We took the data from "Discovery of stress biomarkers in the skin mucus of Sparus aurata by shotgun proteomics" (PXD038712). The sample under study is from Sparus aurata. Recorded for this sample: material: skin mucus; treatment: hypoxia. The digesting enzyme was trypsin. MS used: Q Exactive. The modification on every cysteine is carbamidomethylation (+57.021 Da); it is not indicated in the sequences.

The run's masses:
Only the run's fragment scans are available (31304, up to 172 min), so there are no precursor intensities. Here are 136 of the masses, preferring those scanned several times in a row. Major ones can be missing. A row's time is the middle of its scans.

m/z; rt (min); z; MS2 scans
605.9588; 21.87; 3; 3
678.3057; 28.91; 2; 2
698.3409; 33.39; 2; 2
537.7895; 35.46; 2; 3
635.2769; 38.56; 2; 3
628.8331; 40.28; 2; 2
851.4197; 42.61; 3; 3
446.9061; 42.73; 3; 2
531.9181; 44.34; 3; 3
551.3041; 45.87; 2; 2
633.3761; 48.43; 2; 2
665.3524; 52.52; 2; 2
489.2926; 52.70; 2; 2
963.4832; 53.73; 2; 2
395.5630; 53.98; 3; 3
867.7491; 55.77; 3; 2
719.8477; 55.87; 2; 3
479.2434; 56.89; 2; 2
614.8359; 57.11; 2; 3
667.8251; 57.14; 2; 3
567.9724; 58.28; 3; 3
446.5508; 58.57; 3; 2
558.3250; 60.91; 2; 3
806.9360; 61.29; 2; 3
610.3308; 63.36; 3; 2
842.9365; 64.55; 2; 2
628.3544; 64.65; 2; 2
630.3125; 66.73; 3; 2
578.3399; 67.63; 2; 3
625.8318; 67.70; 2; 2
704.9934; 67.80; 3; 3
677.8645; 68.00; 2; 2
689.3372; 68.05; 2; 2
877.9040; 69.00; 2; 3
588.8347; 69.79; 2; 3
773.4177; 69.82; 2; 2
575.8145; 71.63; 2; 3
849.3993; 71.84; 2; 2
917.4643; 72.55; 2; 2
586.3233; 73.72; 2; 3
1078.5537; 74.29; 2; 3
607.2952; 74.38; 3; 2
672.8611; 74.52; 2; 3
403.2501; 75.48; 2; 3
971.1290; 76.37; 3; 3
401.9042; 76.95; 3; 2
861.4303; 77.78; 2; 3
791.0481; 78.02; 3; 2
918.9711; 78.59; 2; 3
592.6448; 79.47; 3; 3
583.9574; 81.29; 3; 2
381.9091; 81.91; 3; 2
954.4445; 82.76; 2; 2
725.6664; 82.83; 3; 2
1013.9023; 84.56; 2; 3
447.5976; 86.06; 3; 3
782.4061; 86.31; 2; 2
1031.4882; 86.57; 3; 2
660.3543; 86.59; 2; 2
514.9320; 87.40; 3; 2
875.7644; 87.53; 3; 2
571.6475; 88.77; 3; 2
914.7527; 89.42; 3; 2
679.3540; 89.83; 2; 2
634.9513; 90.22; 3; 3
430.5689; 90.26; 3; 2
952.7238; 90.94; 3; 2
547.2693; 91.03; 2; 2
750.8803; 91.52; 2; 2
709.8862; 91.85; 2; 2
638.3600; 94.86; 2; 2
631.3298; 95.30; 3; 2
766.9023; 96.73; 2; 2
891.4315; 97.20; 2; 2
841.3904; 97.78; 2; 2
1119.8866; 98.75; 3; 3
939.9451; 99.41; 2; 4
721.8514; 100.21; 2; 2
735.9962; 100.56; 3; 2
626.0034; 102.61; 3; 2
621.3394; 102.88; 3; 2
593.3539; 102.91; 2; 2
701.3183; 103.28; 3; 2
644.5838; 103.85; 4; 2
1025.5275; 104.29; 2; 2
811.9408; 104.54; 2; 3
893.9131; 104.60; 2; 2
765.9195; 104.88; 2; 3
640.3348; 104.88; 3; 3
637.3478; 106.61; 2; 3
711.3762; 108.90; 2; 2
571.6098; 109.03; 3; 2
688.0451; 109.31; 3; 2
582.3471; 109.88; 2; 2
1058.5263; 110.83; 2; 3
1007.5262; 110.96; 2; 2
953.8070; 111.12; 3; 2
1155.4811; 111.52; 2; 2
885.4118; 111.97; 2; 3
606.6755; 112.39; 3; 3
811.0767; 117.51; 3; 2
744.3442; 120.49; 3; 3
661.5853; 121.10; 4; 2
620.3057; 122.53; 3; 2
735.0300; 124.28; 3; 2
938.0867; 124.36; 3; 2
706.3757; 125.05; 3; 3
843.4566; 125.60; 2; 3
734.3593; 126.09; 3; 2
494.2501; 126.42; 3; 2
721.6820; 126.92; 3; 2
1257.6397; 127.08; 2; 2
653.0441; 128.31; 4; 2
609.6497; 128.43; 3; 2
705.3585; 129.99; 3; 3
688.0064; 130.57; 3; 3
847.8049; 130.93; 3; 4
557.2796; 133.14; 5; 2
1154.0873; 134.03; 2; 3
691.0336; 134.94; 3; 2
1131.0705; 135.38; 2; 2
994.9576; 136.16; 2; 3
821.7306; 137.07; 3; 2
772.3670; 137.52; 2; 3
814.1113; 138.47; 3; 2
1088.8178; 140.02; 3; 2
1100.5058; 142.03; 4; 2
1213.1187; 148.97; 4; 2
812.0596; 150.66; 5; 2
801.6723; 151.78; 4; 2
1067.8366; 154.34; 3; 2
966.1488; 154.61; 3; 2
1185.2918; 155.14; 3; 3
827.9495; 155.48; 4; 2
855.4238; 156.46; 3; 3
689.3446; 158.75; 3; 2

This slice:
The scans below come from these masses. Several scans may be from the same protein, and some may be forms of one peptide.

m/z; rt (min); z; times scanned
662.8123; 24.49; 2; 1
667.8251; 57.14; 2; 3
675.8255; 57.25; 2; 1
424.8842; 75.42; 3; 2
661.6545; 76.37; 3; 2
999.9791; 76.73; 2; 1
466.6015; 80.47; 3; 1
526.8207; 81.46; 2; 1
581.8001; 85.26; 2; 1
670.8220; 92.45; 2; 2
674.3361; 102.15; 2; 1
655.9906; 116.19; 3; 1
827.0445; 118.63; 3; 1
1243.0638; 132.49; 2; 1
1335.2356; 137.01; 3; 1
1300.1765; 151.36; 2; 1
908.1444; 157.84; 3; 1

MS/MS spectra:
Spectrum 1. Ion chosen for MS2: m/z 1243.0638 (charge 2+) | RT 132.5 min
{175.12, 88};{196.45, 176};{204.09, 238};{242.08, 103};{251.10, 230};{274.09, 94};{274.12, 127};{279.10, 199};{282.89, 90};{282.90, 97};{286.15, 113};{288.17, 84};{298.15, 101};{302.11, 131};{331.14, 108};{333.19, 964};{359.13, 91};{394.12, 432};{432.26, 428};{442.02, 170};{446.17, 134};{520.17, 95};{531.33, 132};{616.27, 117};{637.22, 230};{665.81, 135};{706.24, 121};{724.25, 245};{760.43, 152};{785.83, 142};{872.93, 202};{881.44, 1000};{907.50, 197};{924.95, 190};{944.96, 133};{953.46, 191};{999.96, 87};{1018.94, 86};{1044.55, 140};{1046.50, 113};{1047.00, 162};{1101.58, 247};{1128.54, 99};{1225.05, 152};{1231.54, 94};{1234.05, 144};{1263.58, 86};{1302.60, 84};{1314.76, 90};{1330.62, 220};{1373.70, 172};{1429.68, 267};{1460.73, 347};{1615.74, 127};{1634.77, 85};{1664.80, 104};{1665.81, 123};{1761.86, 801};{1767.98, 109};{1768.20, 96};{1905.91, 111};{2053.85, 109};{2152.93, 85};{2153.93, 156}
Assignment: DYDWGSPGFSGNTGHFTQVVWK
ID confidence: 99%
Also possible: nothing close
Protein: Im:7150988 (LOC115581205, A0A671YVP4)
Peak labels: 333.19 -> y2; 432.26 -> y3; 531.33 -> y4; 760.43 -> y6; 907.50 -> y7; 1044.55 -> y8; 1101.58 -> y9; 1373.70 -> y12; 1460.73 -> y13; 1664.80 -> y15; 1761.86 -> y16; 881.44 -> y16++; 924.95 -> y17++; 1905.91 -> y18; 953.46 -> y18++; 1046.50 -> y19++; 279.10 -> b2; 394.12 -> b3; 637.22 -> b5; 724.25 -> b6; 2053.85 -> b19; 2152.93 -> b20; 872.93 -> y16-NH3++; 944.96 -> y18-NH3++; 706.24 -> b6-H2O; 251.10 -> a2; 1234.05 -> parent-H2O++; 274.12 -> internal DW-CO; 286.15 -> internal VW; 302.11 -> internal DW; 331.14 -> internal WGS; 359.13 -> internal DWG; 446.17 -> internal DWGS; 1047.00 -> y19++ isotope; 1665.81 -> y15 isotope; 2153.93 -> b20 isotope

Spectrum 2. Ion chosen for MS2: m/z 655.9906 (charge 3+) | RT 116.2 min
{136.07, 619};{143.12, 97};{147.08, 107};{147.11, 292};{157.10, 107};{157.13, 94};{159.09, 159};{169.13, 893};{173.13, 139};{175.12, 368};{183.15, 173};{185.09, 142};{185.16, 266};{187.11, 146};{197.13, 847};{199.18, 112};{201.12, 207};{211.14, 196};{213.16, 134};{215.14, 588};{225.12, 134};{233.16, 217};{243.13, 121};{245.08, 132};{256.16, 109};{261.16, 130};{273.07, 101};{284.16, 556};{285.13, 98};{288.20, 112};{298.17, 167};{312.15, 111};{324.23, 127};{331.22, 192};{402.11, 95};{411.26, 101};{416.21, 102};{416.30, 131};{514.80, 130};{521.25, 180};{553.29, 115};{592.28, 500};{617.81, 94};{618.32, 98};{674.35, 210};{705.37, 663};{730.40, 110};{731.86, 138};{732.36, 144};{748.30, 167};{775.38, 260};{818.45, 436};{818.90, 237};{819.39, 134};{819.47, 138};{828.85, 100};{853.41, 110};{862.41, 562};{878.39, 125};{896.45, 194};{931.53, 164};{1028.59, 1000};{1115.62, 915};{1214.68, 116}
Assignment: EISSSDLETAMSVIGDRR
ID confidence: 99%
Also possible: nothing close
Protein: Huntingtin interacting protein K (HYPK, A0A671U3D0)
Peak labels: 175.12 -> y1; 331.22 -> y2; 553.29 -> y10++; 617.81 -> y11++; 674.35 -> y12++; 731.86 -> y13++; 775.38 -> y14++; 818.90 -> y15++; 862.41 -> y16++; 243.13 -> b2; 853.41 -> y16-H2O++; 225.12 -> b2-H2O; 312.15 -> b3-H2O; 215.14 -> a2; 618.32 -> y11++ isotope; 732.36 -> y13++ isotope

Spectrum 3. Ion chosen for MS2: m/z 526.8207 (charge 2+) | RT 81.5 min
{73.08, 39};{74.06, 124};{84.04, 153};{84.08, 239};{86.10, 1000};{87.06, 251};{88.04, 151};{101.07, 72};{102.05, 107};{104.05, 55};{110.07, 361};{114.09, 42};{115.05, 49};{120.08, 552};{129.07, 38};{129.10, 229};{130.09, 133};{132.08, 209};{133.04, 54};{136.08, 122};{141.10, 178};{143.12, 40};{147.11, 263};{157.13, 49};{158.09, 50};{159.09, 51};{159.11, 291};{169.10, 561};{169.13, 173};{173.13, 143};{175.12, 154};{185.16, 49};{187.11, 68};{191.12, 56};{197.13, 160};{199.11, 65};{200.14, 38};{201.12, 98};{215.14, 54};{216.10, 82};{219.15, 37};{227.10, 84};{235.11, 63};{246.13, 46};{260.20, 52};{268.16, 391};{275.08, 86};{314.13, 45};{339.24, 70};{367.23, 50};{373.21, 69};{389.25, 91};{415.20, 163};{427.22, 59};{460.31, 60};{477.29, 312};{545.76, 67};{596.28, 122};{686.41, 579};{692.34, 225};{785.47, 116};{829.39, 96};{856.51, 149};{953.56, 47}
Assignment: VPAVPESLLK
ID confidence: 99%
Also possible: nothing close
Protein: Large ribosomal subunit protein uL30 (RPL7, A0A671XS97)
Peak labels: 147.11 -> y1; 260.20 -> y2; 460.31 -> y4; 686.41 -> y6; 785.47 -> y7; 856.51 -> y8; 953.56 -> y9; 477.29 -> y9++; 197.13 -> b2; 268.16 -> b3; 367.23 -> b4; 129.10 -> y1-H2O; 130.09 -> y1-NH3; 169.13 -> a2; 339.24 -> a4; 314.13 -> internal PES; 427.22 -> internal PESL; 84.04 -> immonium E-H2O; 84.08 -> immonium K-NH3; 86.10 -> immonium L/I; 102.05 -> immonium E

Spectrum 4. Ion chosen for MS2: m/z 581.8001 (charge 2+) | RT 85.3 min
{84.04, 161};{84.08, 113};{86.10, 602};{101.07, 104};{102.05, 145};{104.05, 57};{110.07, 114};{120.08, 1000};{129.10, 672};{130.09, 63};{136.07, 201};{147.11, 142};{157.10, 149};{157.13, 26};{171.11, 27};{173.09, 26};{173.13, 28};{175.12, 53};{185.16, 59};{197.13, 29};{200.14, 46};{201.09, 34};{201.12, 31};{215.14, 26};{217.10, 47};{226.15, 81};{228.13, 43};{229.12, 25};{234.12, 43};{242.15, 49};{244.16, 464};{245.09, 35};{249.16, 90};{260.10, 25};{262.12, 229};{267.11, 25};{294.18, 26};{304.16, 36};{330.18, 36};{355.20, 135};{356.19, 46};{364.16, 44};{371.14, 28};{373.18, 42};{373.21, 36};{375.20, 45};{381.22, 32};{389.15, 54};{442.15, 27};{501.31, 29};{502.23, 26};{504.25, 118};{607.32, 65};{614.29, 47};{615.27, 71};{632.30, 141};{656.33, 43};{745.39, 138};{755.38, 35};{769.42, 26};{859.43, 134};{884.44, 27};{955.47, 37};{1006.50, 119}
Assignment: GVFNIQMEPK
ID confidence: 99%
Also possible: nothing close
Protein: Eukaryotic translation initiation factor 2 subunit 1 (EIF2S1, A0A671U9T7)
Peak labels: 147.11 -> y1; 244.16 -> y2; 373.21 -> y3; 504.25 -> y4; 632.30 -> y5; 745.39 -> y6; 859.43 -> y7; 1006.50 -> y8; 157.10 -> b2; 304.16 -> b3; 130.09 -> y1-NH3; 226.15 -> y2-H2O; 355.20 -> y3-H2O; 614.29 -> y5-H2O; 615.27 -> y5-NH3; 129.10 -> a2; 200.14 -> internal NI-CO; 228.13 -> internal NI; 234.12 -> internal FN-CO; 242.15 -> internal IQ; 260.10 -> internal QM; 262.12 -> internal FN; 356.19 -> internal NIQ; 371.14 -> internal QME-H2O; 373.18 -> internal IQM; 375.20 -> internal FNI; 389.15 -> internal QME; 502.23 -> internal IQME; 84.04 -> immonium E-H2O; 84.08 -> immonium K-NH3; 86.10 -> immonium L/I; 101.07 -> immonium Q; 102.05 -> immonium E; 104.05 -> immonium M; 120.08 -> immonium F

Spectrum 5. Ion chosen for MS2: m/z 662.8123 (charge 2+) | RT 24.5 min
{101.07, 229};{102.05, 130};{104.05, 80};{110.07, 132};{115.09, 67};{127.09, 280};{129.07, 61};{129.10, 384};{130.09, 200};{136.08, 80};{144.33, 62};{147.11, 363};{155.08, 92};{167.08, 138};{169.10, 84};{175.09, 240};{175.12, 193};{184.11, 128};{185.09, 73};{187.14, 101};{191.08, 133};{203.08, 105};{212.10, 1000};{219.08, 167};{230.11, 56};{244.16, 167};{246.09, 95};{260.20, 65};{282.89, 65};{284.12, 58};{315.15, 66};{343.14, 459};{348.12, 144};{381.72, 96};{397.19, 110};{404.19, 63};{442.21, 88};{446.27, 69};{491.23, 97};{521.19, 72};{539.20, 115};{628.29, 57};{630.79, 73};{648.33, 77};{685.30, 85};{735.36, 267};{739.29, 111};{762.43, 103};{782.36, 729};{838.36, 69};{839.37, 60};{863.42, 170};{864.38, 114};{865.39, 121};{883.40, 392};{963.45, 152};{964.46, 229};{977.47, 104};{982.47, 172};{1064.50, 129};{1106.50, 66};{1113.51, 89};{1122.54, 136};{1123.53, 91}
Assignment: AMGTTQSSDIASR
ID confidence: 98%
Also possible: nothing close
Protein: F-box only protein 6-like (LOC115584887, A0A671V9N4)
Peak labels: 175.12 -> y1; 446.27 -> y4; 648.33 -> y6; 735.36 -> y7; 863.42 -> y8; 964.46 -> y9; 1122.54 -> y11; 203.08 -> b2; 343.14 -> b4-H2O; 175.09 -> a2; 101.07 -> immonium Q; 104.05 -> immonium M
Another precursor seems to contribute: PNMVTPGHSCPK (2+, m/z 662.81): 147.11 -> y1; 212.10 -> b2; 244.16 -> y2; 404.19 -> y3; 442.21 -> b4; 491.23 -> y4; 628.29 -> y5; 685.30 -> y6; 782.36 -> y7; 883.40 -> y8; 982.47 -> y9; 1113.51 -> y10

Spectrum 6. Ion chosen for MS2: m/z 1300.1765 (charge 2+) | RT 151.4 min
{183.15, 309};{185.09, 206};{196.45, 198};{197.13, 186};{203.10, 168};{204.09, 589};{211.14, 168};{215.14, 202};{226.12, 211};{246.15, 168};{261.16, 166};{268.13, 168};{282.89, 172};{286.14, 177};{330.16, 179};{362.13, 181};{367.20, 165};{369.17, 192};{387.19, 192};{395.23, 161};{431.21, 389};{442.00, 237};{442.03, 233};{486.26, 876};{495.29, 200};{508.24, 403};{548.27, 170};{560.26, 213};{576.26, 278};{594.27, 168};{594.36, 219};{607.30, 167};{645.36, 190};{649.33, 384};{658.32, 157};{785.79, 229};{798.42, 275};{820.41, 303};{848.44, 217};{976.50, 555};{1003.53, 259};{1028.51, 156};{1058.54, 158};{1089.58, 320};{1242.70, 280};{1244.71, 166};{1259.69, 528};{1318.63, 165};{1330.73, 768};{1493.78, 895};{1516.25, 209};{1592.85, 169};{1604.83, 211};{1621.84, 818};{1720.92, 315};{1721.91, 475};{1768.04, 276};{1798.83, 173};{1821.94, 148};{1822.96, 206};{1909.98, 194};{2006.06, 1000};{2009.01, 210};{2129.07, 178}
Assignment: TTLDYPSTVQYAGLIQQLVMMAR
ID confidence: 90%
Also possible: nothing close
Protein: Dynein light chain roadblock (DYNLRB1, A0A671W266)
Peak labels: 246.15 -> y2; 508.24 -> y4; 607.30 -> y5; 848.44 -> y7; 976.50 -> y8; 1089.58 -> y9; 1259.69 -> y11; 1330.73 -> y12; 1493.78 -> y13; 1621.84 -> y14; 1720.92 -> y15; 1821.94 -> y16; 2006.06 -> y18; 1003.53 -> y18++; 203.10 -> b2; 431.21 -> b4; 594.27 -> b5; 1604.83 -> y14-NH3; 185.09 -> b2-H2O; 576.26 -> b5-H2O; 197.13 -> internal TL-H2O; 215.14 -> internal TL; 268.13 -> internal PST-H2O; 286.14 -> internal PST; 330.16 -> internal TLD; 1721.91 -> y15 isotope; 1822.96 -> y16 isotope

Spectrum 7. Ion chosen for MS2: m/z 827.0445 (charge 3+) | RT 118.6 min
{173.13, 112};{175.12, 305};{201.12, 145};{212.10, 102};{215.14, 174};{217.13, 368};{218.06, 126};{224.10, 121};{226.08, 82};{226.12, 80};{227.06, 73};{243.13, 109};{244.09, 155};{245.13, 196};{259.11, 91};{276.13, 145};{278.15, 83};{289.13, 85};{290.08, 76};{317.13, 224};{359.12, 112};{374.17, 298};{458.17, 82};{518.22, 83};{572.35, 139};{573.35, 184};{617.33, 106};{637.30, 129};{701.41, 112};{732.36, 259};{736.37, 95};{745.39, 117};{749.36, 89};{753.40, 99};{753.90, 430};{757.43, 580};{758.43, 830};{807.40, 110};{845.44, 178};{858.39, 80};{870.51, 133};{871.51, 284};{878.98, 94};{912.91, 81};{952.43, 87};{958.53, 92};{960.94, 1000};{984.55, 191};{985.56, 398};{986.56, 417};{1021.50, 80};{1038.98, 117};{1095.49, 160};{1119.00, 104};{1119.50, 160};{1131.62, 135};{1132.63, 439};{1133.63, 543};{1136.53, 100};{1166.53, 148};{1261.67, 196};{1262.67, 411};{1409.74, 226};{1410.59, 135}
Assignment: LECGVPNMDIVDDEVFEERGR
ID confidence: 90%
Also possible: nothing close
Protein: trypsin (LOC115589972, A0A671UCY9)
Peak labels: 175.12 -> y1; 1021.50 -> y8; 1136.53 -> y9; 732.36 -> y12++; 960.94 -> y16++; 1038.98 -> y18++; 1119.00 -> y19++; 243.13 -> b2; 1119.50 -> y9-NH3; 952.43 -> y16-NH3++; 215.14 -> a2
Another precursor seems to contribute: DQDEACQAVMDIMK (2+, m/z 827.35): 244.09 -> b2; 278.15 -> y2; 359.12 -> b3; 637.30 -> y5; 736.37 -> y6; 807.40 -> y7; 1095.49 -> y9; 1166.53 -> y10

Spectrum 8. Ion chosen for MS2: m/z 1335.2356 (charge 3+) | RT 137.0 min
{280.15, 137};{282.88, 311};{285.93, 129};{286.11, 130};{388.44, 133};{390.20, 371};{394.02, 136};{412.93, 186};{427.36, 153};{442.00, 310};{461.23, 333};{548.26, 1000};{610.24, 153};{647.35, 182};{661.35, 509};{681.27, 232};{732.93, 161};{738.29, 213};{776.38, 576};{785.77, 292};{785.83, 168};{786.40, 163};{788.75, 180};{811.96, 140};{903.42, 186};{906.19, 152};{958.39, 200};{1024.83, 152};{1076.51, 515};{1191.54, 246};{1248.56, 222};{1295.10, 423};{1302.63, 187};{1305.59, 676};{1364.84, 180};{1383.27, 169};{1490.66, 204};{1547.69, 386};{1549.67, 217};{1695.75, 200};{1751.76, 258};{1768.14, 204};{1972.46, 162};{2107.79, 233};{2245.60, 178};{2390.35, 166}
Assignment: unknown

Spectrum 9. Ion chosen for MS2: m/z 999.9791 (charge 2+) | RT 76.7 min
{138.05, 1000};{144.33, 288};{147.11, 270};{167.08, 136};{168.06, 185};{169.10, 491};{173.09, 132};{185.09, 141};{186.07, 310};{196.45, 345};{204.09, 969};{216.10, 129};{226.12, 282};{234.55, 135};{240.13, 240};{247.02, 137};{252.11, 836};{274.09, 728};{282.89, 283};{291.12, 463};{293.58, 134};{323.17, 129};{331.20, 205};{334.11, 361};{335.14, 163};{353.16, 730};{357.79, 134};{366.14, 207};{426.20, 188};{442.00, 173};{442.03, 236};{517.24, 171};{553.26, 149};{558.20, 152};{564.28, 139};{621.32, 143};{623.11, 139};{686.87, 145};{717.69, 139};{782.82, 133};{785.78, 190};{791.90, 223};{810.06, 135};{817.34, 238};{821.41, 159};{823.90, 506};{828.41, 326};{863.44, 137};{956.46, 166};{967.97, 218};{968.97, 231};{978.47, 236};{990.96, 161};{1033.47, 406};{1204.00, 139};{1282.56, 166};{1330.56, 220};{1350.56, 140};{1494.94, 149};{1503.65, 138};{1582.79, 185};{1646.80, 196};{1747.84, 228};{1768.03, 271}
Assignment: HNTPPM(+15.99)VLDDELTASSQK
ID confidence: 90%
Also possible: nothing close
Protein: Im:7150988 (LOC115581205, A0A671YVP4)
Peak labels: 147.11 -> y1; 621.32 -> y6; 863.44 -> y8; 978.47 -> y9; 1646.80 -> y15; 823.90 -> y15++; 1747.84 -> y16; 252.11 -> b2; 353.16 -> b3; 1582.79 -> y15-CH4SO; 791.90 -> y15-CH4SO++; 335.14 -> b3-H2O; 967.97 -> parent-CH4SO++; 990.96 -> parent-H2O++

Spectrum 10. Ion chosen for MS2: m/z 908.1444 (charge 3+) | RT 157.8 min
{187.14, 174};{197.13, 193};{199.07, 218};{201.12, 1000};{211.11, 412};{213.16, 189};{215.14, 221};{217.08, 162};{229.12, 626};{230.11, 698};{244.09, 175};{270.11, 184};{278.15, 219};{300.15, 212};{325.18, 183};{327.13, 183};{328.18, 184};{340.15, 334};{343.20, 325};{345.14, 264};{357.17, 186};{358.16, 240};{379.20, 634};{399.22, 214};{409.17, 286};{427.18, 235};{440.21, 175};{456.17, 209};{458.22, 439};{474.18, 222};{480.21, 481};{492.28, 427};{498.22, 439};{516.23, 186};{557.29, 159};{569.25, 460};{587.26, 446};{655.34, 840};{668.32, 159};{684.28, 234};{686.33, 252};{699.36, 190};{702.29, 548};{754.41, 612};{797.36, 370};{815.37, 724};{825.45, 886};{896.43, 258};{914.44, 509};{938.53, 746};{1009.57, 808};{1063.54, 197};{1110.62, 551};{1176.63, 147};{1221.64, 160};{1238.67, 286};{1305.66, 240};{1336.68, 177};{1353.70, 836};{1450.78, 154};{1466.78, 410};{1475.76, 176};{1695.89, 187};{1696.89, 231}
Assignment: EVESAADIVITQIDQTALAVYLTMK
ID confidence: 99%
Also possible: nothing close
Protein: Tripeptidyl-peptidase 2 (TPP2, A0A671TKE1)
Peak labels: 278.15 -> y2; 379.20 -> y3; 492.28 -> y4; 655.34 -> y5; 754.41 -> y6; 825.45 -> y7; 938.53 -> y8; 1009.57 -> y9; 1110.62 -> y10; 1238.67 -> y11; 1353.70 -> y12; 1466.78 -> y13; 1695.89 -> y15; 229.12 -> b2; 358.16 -> b3; 516.23 -> b5; 587.26 -> b6; 702.29 -> b7; 815.37 -> b8; 914.44 -> b9; 1221.64 -> y11-NH3; 1336.68 -> y12-NH3; 211.11 -> b2-H2O; 340.15 -> b3-H2O; 427.18 -> b4-H2O; 498.22 -> b5-H2O; 569.25 -> b6-H2O; 684.28 -> b7-H2O; 797.36 -> b8-H2O; 896.43 -> b9-H2O; 201.12 -> a2; 187.14 -> internal IT-CO; 197.13 -> internal IT-H2O; 199.07 -> internal ES-H2O; 213.16 -> internal IV; 215.14 -> internal IT; 217.08 -> internal ES; 230.11 -> internal TQ; 244.09 -> internal DQ; 300.15 -> internal ADI; 325.18 -> internal ITQ-H2O; 327.13 -> internal DQT-H2O; 328.18 -> internal DIV; 343.20 -> internal ITQ; 345.14 -> internal DQT; 357.17 -> internal QID; 399.22 -> internal ADIV; 458.22 -> internal TQID; 1696.89 -> y15 isotope

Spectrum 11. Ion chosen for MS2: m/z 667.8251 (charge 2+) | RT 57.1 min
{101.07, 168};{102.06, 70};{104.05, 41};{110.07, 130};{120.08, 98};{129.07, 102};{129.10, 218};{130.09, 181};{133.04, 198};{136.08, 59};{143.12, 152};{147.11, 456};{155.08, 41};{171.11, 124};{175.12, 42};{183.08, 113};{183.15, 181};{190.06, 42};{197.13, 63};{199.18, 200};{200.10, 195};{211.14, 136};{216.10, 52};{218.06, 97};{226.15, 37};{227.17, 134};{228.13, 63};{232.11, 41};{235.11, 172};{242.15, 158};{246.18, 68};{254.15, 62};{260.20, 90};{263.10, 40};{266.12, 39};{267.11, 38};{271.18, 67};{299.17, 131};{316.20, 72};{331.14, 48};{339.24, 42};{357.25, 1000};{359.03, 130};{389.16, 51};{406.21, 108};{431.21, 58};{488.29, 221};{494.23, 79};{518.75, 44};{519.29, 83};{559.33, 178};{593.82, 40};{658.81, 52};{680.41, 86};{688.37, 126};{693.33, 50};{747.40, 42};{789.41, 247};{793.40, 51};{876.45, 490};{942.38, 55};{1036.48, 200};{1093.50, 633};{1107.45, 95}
Assignment: AGLGCSTEAMPIK
ID confidence: 99%
Also possible: nothing close
Protein: Eukaryotic translation initiation factor 2 subunit 1 (EIF2S1, A0A671U9T7)
Peak labels: 147.11 -> y1; 260.20 -> y2; 357.25 -> y3; 488.29 -> y4; 559.33 -> y5; 688.37 -> y6; 789.41 -> y7; 876.45 -> y8; 1036.48 -> y9; 518.75 -> y9++; 1093.50 -> y10; 129.07 -> b2; 242.15 -> b3; 299.17 -> b4; 129.10 -> y1-H2O; 130.09 -> y1-NH3; 339.24 -> y3-H2O; 101.07 -> a2; 271.18 -> a4; 658.81 -> parent-H2O++; 143.12 -> internal GL-CO; 171.11 -> internal GL; 183.15 -> internal PI-CO; 190.06 -> internal GC-CO; 211.14 -> internal PI; 218.06 -> internal GC; 228.13 -> internal GLG; 331.14 -> internal LGC; 389.16 -> internal STEA; 102.06 -> immonium E; 104.05 -> immonium M; 133.04 -> immonium C(cam)
Another precursor seems to contribute: AQVEHQVETNNDLLCVK (3+, m/z 666.33): 200.10 -> b2; 246.18 -> y2; 406.21 -> y3; 519.29 -> y4; 693.33 -> b6; 747.40 -> y6

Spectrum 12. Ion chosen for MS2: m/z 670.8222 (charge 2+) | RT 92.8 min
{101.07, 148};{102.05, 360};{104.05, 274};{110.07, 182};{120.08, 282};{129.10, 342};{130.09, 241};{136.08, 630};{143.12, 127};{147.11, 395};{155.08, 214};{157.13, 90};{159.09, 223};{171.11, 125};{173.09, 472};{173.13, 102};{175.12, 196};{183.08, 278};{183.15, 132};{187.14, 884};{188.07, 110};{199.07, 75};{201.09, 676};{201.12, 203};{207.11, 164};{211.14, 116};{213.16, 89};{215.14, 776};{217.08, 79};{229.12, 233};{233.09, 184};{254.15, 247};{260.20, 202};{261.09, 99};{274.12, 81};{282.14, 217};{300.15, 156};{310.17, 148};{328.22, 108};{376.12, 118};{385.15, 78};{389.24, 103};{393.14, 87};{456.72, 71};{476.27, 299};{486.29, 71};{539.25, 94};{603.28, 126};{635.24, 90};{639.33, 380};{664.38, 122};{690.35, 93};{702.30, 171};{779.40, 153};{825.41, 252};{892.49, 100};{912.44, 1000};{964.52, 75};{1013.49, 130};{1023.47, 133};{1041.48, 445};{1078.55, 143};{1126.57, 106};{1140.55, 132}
Assignment: EAVESWYSEIK
ID confidence: 99%
Also possible: nothing close
Protein: Im:7150988 (LOC115581205, A0A671YVP4)
Peak labels: 147.11 -> y1; 260.20 -> y2; 389.24 -> y3; 476.27 -> y4; 639.33 -> y5; 825.41 -> y6; 912.44 -> y7; 456.72 -> y7++; 1041.48 -> y8; 1140.55 -> y9; 201.09 -> b2; 300.15 -> b3; 702.30 -> b6; 129.10 -> y1-H2O; 130.09 -> y1-NH3; 1023.47 -> y8-H2O; 183.08 -> b2-H2O; 282.14 -> b3-H2O; 102.05 -> a1; 173.09 -> a2; 143.12 -> internal AV-CO; 171.11 -> internal AV; 199.07 -> internal ES-H2O; 201.12 -> internal VE-CO; 217.08 -> internal ES; 229.12 -> internal VE; 274.12 -> internal SW; 136.08 -> immonium Y; 159.09 -> immonium W
Another precursor seems to contribute: TLLTPIYNDYK (2+, m/z 670.86): 215.14 -> b2; 310.17 -> y2; 328.22 -> b3; 539.25 -> y4; 1013.49 -> y8; 1126.57 -> y9

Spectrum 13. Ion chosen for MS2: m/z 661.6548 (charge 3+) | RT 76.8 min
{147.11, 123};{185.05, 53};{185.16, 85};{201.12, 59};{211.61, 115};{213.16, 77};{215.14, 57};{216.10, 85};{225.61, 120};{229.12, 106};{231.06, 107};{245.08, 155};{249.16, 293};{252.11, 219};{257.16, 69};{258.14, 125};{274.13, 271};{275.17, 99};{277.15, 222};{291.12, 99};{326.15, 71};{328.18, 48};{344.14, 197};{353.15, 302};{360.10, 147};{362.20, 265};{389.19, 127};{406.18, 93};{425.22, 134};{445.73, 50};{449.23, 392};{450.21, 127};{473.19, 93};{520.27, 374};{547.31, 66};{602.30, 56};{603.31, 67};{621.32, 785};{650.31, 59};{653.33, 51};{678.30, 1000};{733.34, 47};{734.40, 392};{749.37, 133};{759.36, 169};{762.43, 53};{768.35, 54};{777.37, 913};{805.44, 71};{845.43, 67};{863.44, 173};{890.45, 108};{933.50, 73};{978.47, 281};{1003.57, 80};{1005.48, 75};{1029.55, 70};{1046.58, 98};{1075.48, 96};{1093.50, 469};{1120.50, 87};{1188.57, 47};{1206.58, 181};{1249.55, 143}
Relative to scan 9, this peptide measures about 16.00 Da lighter. Recurring here: scan 9's b2, b3, y1, y6, y8 and y9.
Assignment: HNTPPMVLDDELTASSQK
ID confidence: 99%
Also possible: nothing close
Protein: Im:7150988 (LOC115581205, A0A671YVP4)
Peak labels: 147.11 -> y1; 275.17 -> y2; 362.20 -> y3; 449.23 -> y4; 520.27 -> y5; 621.32 -> y6; 734.40 -> y7; 863.44 -> y8; 978.47 -> y9; 1093.50 -> y10; 1206.58 -> y11; 653.33 -> y12++; 252.11 -> b2; 353.15 -> b3; 450.21 -> b4; 225.61 -> b4++; 274.13 -> b5++; 678.30 -> b6; 777.37 -> b7; 389.19 -> b7++; 890.45 -> b8; 445.73 -> b8++; 1005.48 -> b9; 1120.50 -> b10; 1249.55 -> b11; 257.16 -> y2-H2O; 258.14 -> y2-NH3; 603.31 -> y6-H2O; 845.43 -> y8-H2O; 1075.48 -> y10-H2O; 1188.57 -> y11-H2O; 759.36 -> b7-H2O; 650.31 -> a6; 749.37 -> a7; 185.16 -> internal VL-CO; 201.12 -> internal LD-CO; 213.16 -> internal VL; 215.14 -> internal LT; 216.10 -> internal NT; 229.12 -> internal LD; 231.06 -> internal DD; 245.08 -> internal DE; 326.15 -> internal PPM; 328.18 -> internal VLD; 344.14 -> internal LDD; 360.10 -> internal DDE; 425.22 -> internal PPMV; 473.19 -> internal LDDE

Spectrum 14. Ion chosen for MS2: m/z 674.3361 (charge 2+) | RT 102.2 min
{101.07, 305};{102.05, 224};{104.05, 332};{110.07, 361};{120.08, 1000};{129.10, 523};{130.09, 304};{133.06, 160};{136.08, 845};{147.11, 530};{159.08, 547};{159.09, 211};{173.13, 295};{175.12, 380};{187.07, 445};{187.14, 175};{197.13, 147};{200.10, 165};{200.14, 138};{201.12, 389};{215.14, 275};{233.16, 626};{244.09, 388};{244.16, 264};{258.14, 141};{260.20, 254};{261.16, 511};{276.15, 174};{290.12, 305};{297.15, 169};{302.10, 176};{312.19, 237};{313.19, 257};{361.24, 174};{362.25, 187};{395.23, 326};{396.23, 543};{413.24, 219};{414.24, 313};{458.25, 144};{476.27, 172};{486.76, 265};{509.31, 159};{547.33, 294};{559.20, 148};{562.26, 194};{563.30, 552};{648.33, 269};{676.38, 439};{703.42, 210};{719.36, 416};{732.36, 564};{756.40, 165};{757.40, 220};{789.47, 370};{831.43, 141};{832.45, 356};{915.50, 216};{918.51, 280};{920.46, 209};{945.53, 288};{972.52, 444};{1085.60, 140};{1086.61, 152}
Assignment: DADQELISSLEK
ID confidence: 99%
Also possible: nothing close
Protein: Serine/threonine-protein kinase ppk4-like (LOC115590299, A0A671YUU1)
Peak labels: 147.11 -> y1; 276.15 -> y2; 476.27 -> y4; 563.30 -> y5; 676.38 -> y6; 789.47 -> y7; 918.51 -> y8; 187.07 -> b2; 302.10 -> b3; 559.20 -> b5; 129.10 -> y1-H2O; 130.09 -> y1-NH3; 258.14 -> y2-H2O; 458.25 -> y4-H2O; 159.08 -> a2; 101.07 -> immonium Q; 102.05 -> immonium E

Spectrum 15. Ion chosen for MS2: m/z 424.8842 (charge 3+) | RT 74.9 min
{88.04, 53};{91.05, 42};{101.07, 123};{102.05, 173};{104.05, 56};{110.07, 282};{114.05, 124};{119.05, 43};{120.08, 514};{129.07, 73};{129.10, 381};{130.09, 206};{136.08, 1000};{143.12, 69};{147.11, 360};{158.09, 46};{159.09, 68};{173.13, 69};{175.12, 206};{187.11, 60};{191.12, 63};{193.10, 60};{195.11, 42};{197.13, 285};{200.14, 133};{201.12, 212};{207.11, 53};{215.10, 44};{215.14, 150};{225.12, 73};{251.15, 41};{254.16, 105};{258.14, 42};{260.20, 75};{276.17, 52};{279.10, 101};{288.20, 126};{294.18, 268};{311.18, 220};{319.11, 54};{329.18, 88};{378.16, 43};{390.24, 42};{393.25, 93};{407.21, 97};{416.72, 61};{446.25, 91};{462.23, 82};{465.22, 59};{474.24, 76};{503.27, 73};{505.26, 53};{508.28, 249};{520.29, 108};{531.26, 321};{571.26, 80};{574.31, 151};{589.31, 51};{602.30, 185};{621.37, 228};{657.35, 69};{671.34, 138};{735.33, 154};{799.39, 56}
Assignment: RPGYGAYDVFK
ID confidence: 99%
Also possible: nothing close
Protein: Eukaryotic translation initiation factor 2 subunit 1 (EIF2S1, A0A671U9T7)
Peak labels: 147.11 -> y1; 294.18 -> y2; 393.25 -> y3; 197.13 -> y3++; 508.28 -> y4; 671.34 -> y5; 799.39 -> y7; 254.16 -> b2; 311.18 -> b3; 474.24 -> b4; 531.26 -> b5; 602.30 -> b6; 129.10 -> y1-H2O; 130.09 -> y1-NH3; 276.17 -> y2-H2O; 446.25 -> a4; 503.27 -> a5; 574.31 -> a6; 101.07 -> internal GA-CO; 129.07 -> internal GA; 187.11 -> internal DV-CO; 215.10 -> internal DV; 279.10 -> internal YD; 378.16 -> internal YDV; 88.04 -> immonium D; 120.08 -> immonium F; 136.08 -> immonium Y

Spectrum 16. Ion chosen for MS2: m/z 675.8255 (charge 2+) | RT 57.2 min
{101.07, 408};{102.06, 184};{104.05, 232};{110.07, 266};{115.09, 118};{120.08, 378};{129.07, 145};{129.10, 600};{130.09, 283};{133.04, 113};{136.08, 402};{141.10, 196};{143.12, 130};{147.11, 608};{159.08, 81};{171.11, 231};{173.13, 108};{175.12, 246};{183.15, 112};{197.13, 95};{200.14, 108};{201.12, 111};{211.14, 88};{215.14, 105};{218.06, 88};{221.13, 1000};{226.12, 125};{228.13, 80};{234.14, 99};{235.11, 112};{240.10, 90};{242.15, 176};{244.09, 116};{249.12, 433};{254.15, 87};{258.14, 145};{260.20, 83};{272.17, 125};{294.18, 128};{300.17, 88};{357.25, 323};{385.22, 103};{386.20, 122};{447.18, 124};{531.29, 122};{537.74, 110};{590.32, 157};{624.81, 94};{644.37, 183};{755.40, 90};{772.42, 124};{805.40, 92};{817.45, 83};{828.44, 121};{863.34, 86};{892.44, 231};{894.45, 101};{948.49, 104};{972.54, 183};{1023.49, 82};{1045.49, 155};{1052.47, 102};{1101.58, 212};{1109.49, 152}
Against scan 11, the neutral mass is about 16.00 Da heavier. Shared peaks include scan 11's b2, b3, y1, y2 and y3. Moved by the same mass: scan 11's y7 to 805.40, y8 to 892.44, y9 to 1052.47, y10 to 1109.49.
Assignment: AGLGCSTEAM(+15.99)PIK
ID confidence: 99%
Also possible: nothing close
Protein: Eukaryotic translation initiation factor 2 subunit 1 (EIF2S1, A0A671U9T7)
Peak labels: 147.11 -> y1; 260.20 -> y2; 357.25 -> y3; 805.40 -> y7; 892.44 -> y8; 1052.47 -> y9; 1109.49 -> y10; 129.07 -> b2; 242.15 -> b3; 129.10 -> y1-H2O; 130.09 -> y1-NH3; 828.44 -> y8-CH4SO; 1045.49 -> y10-CH4SO; 101.07 -> a2; 228.13 -> internal GLG; 102.06 -> immonium E; 104.05 -> immonium M; 133.04 -> immonium C(cam)

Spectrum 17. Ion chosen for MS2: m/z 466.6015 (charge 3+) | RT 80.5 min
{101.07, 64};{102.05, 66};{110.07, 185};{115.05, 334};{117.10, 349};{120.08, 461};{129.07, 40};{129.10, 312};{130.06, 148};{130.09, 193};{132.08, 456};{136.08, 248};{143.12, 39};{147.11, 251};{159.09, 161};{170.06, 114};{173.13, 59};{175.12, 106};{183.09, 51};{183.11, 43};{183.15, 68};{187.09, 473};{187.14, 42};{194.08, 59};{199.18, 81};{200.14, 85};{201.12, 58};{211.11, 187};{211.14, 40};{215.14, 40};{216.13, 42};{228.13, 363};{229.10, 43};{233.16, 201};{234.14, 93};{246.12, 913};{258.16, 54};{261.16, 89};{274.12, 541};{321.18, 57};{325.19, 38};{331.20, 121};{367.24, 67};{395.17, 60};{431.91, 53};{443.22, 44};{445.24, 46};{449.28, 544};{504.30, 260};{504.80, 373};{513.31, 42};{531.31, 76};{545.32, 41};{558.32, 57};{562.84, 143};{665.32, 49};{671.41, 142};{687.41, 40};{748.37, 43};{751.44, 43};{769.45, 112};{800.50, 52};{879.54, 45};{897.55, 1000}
Assignment: SWVQPLRPLSSK
ID confidence: 99%
Also possible: nothing close
Protein: Tripeptidyl-peptidase 2 (TPP2, A0A671TKE1)
Peak labels: 147.11 -> y1; 234.14 -> y2; 321.18 -> y3; 531.31 -> y5; 687.41 -> y6; 800.50 -> y7; 897.55 -> y8; 449.28 -> y8++; 513.31 -> y9++; 562.84 -> y10++; 274.12 -> b2; 129.10 -> y1-H2O; 130.09 -> y1-NH3; 216.13 -> y2-H2O; 879.54 -> y8-H2O; 504.30 -> y9-H2O++; 504.80 -> y9-NH3++; 246.12 -> a2; 173.13 -> internal LS-CO; 183.11 -> internal LS-H2O; 183.15 -> internal PL-CO; 200.14 -> internal VQ-CO; 201.12 -> internal LS; 211.14 -> internal PL; 228.13 -> internal VQ; 325.19 -> internal VQP; 367.24 -> internal PLR; 101.07 -> immonium Q; 159.09 -> immonium W

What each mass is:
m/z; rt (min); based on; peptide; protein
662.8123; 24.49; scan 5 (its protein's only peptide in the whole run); AMGTTQSSDIASR; F-box only protein 6-like (A0A671V9N4) (rests on one peptide)
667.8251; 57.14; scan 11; AGLGCSTEAMPIK; EIF2S1
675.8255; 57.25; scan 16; AGLGCSTEAM(+15.99)PIK; EIF2S1
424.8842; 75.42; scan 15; RPGYGAYDVFK; EIF2S1
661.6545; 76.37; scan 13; HNTPPMVLDDELTASSQK; Im:7150988 (A0A671YVP4)
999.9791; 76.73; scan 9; HNTPPM(+15.99)VLDDELTASSQK; Im:7150988 (A0A671YVP4)
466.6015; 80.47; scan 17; SWVQPLRPLSSK; TPP2
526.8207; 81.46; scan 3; VPAVPESLLK; RPL7
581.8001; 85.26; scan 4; GVFNIQMEPK; EIF2S1
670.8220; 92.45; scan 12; EAVESWYSEIK; Im:7150988 (A0A671YVP4)
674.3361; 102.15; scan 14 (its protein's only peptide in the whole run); DADQELISSLEK; Serine/threonine-protein kinase ppk4-like (A0A671YUU1) (rests on one peptide)
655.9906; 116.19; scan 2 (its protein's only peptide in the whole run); EISSSDLETAMSVIGDRR; HYPK (rests on one peptide)
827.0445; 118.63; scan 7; LECGVPNMDIVDDEVFEERGR; trypsin (A0A671UCY9)
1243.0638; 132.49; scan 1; DYDWGSPGFSGNTGHFTQVVWK; Im:7150988 (A0A671YVP4)
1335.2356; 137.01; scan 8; not assigned; -
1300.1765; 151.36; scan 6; TTLDYPSTVQYAGLIQQLVMMAR; DYNLRB1
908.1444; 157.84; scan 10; EVESAADIVITQIDQTALAVYLTMK; TPP2

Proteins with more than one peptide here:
- Scans 1, 9, 12 and 13: 3 peptides of Im:7150988 (LOC115581205, A0A671YVP4). These scans cover residues 21-38 and 75-107 of its 149 residues.
- Scans 4, 11, 15 and 16: 3 peptides of Eukaryotic translation initiation factor 2 subunit 1 (EIF2S1, A0A671U9T7). These scans cover residues 144-154, 214-226 and 267-276 of its 315 residues.
- Scans 10 and 17: 2 peptides of Tripeptidyl-peptidase 2 (TPP2, A0A671TKE1). These scans cover residues 793-804 and 1089-1113 of its 1335 residues.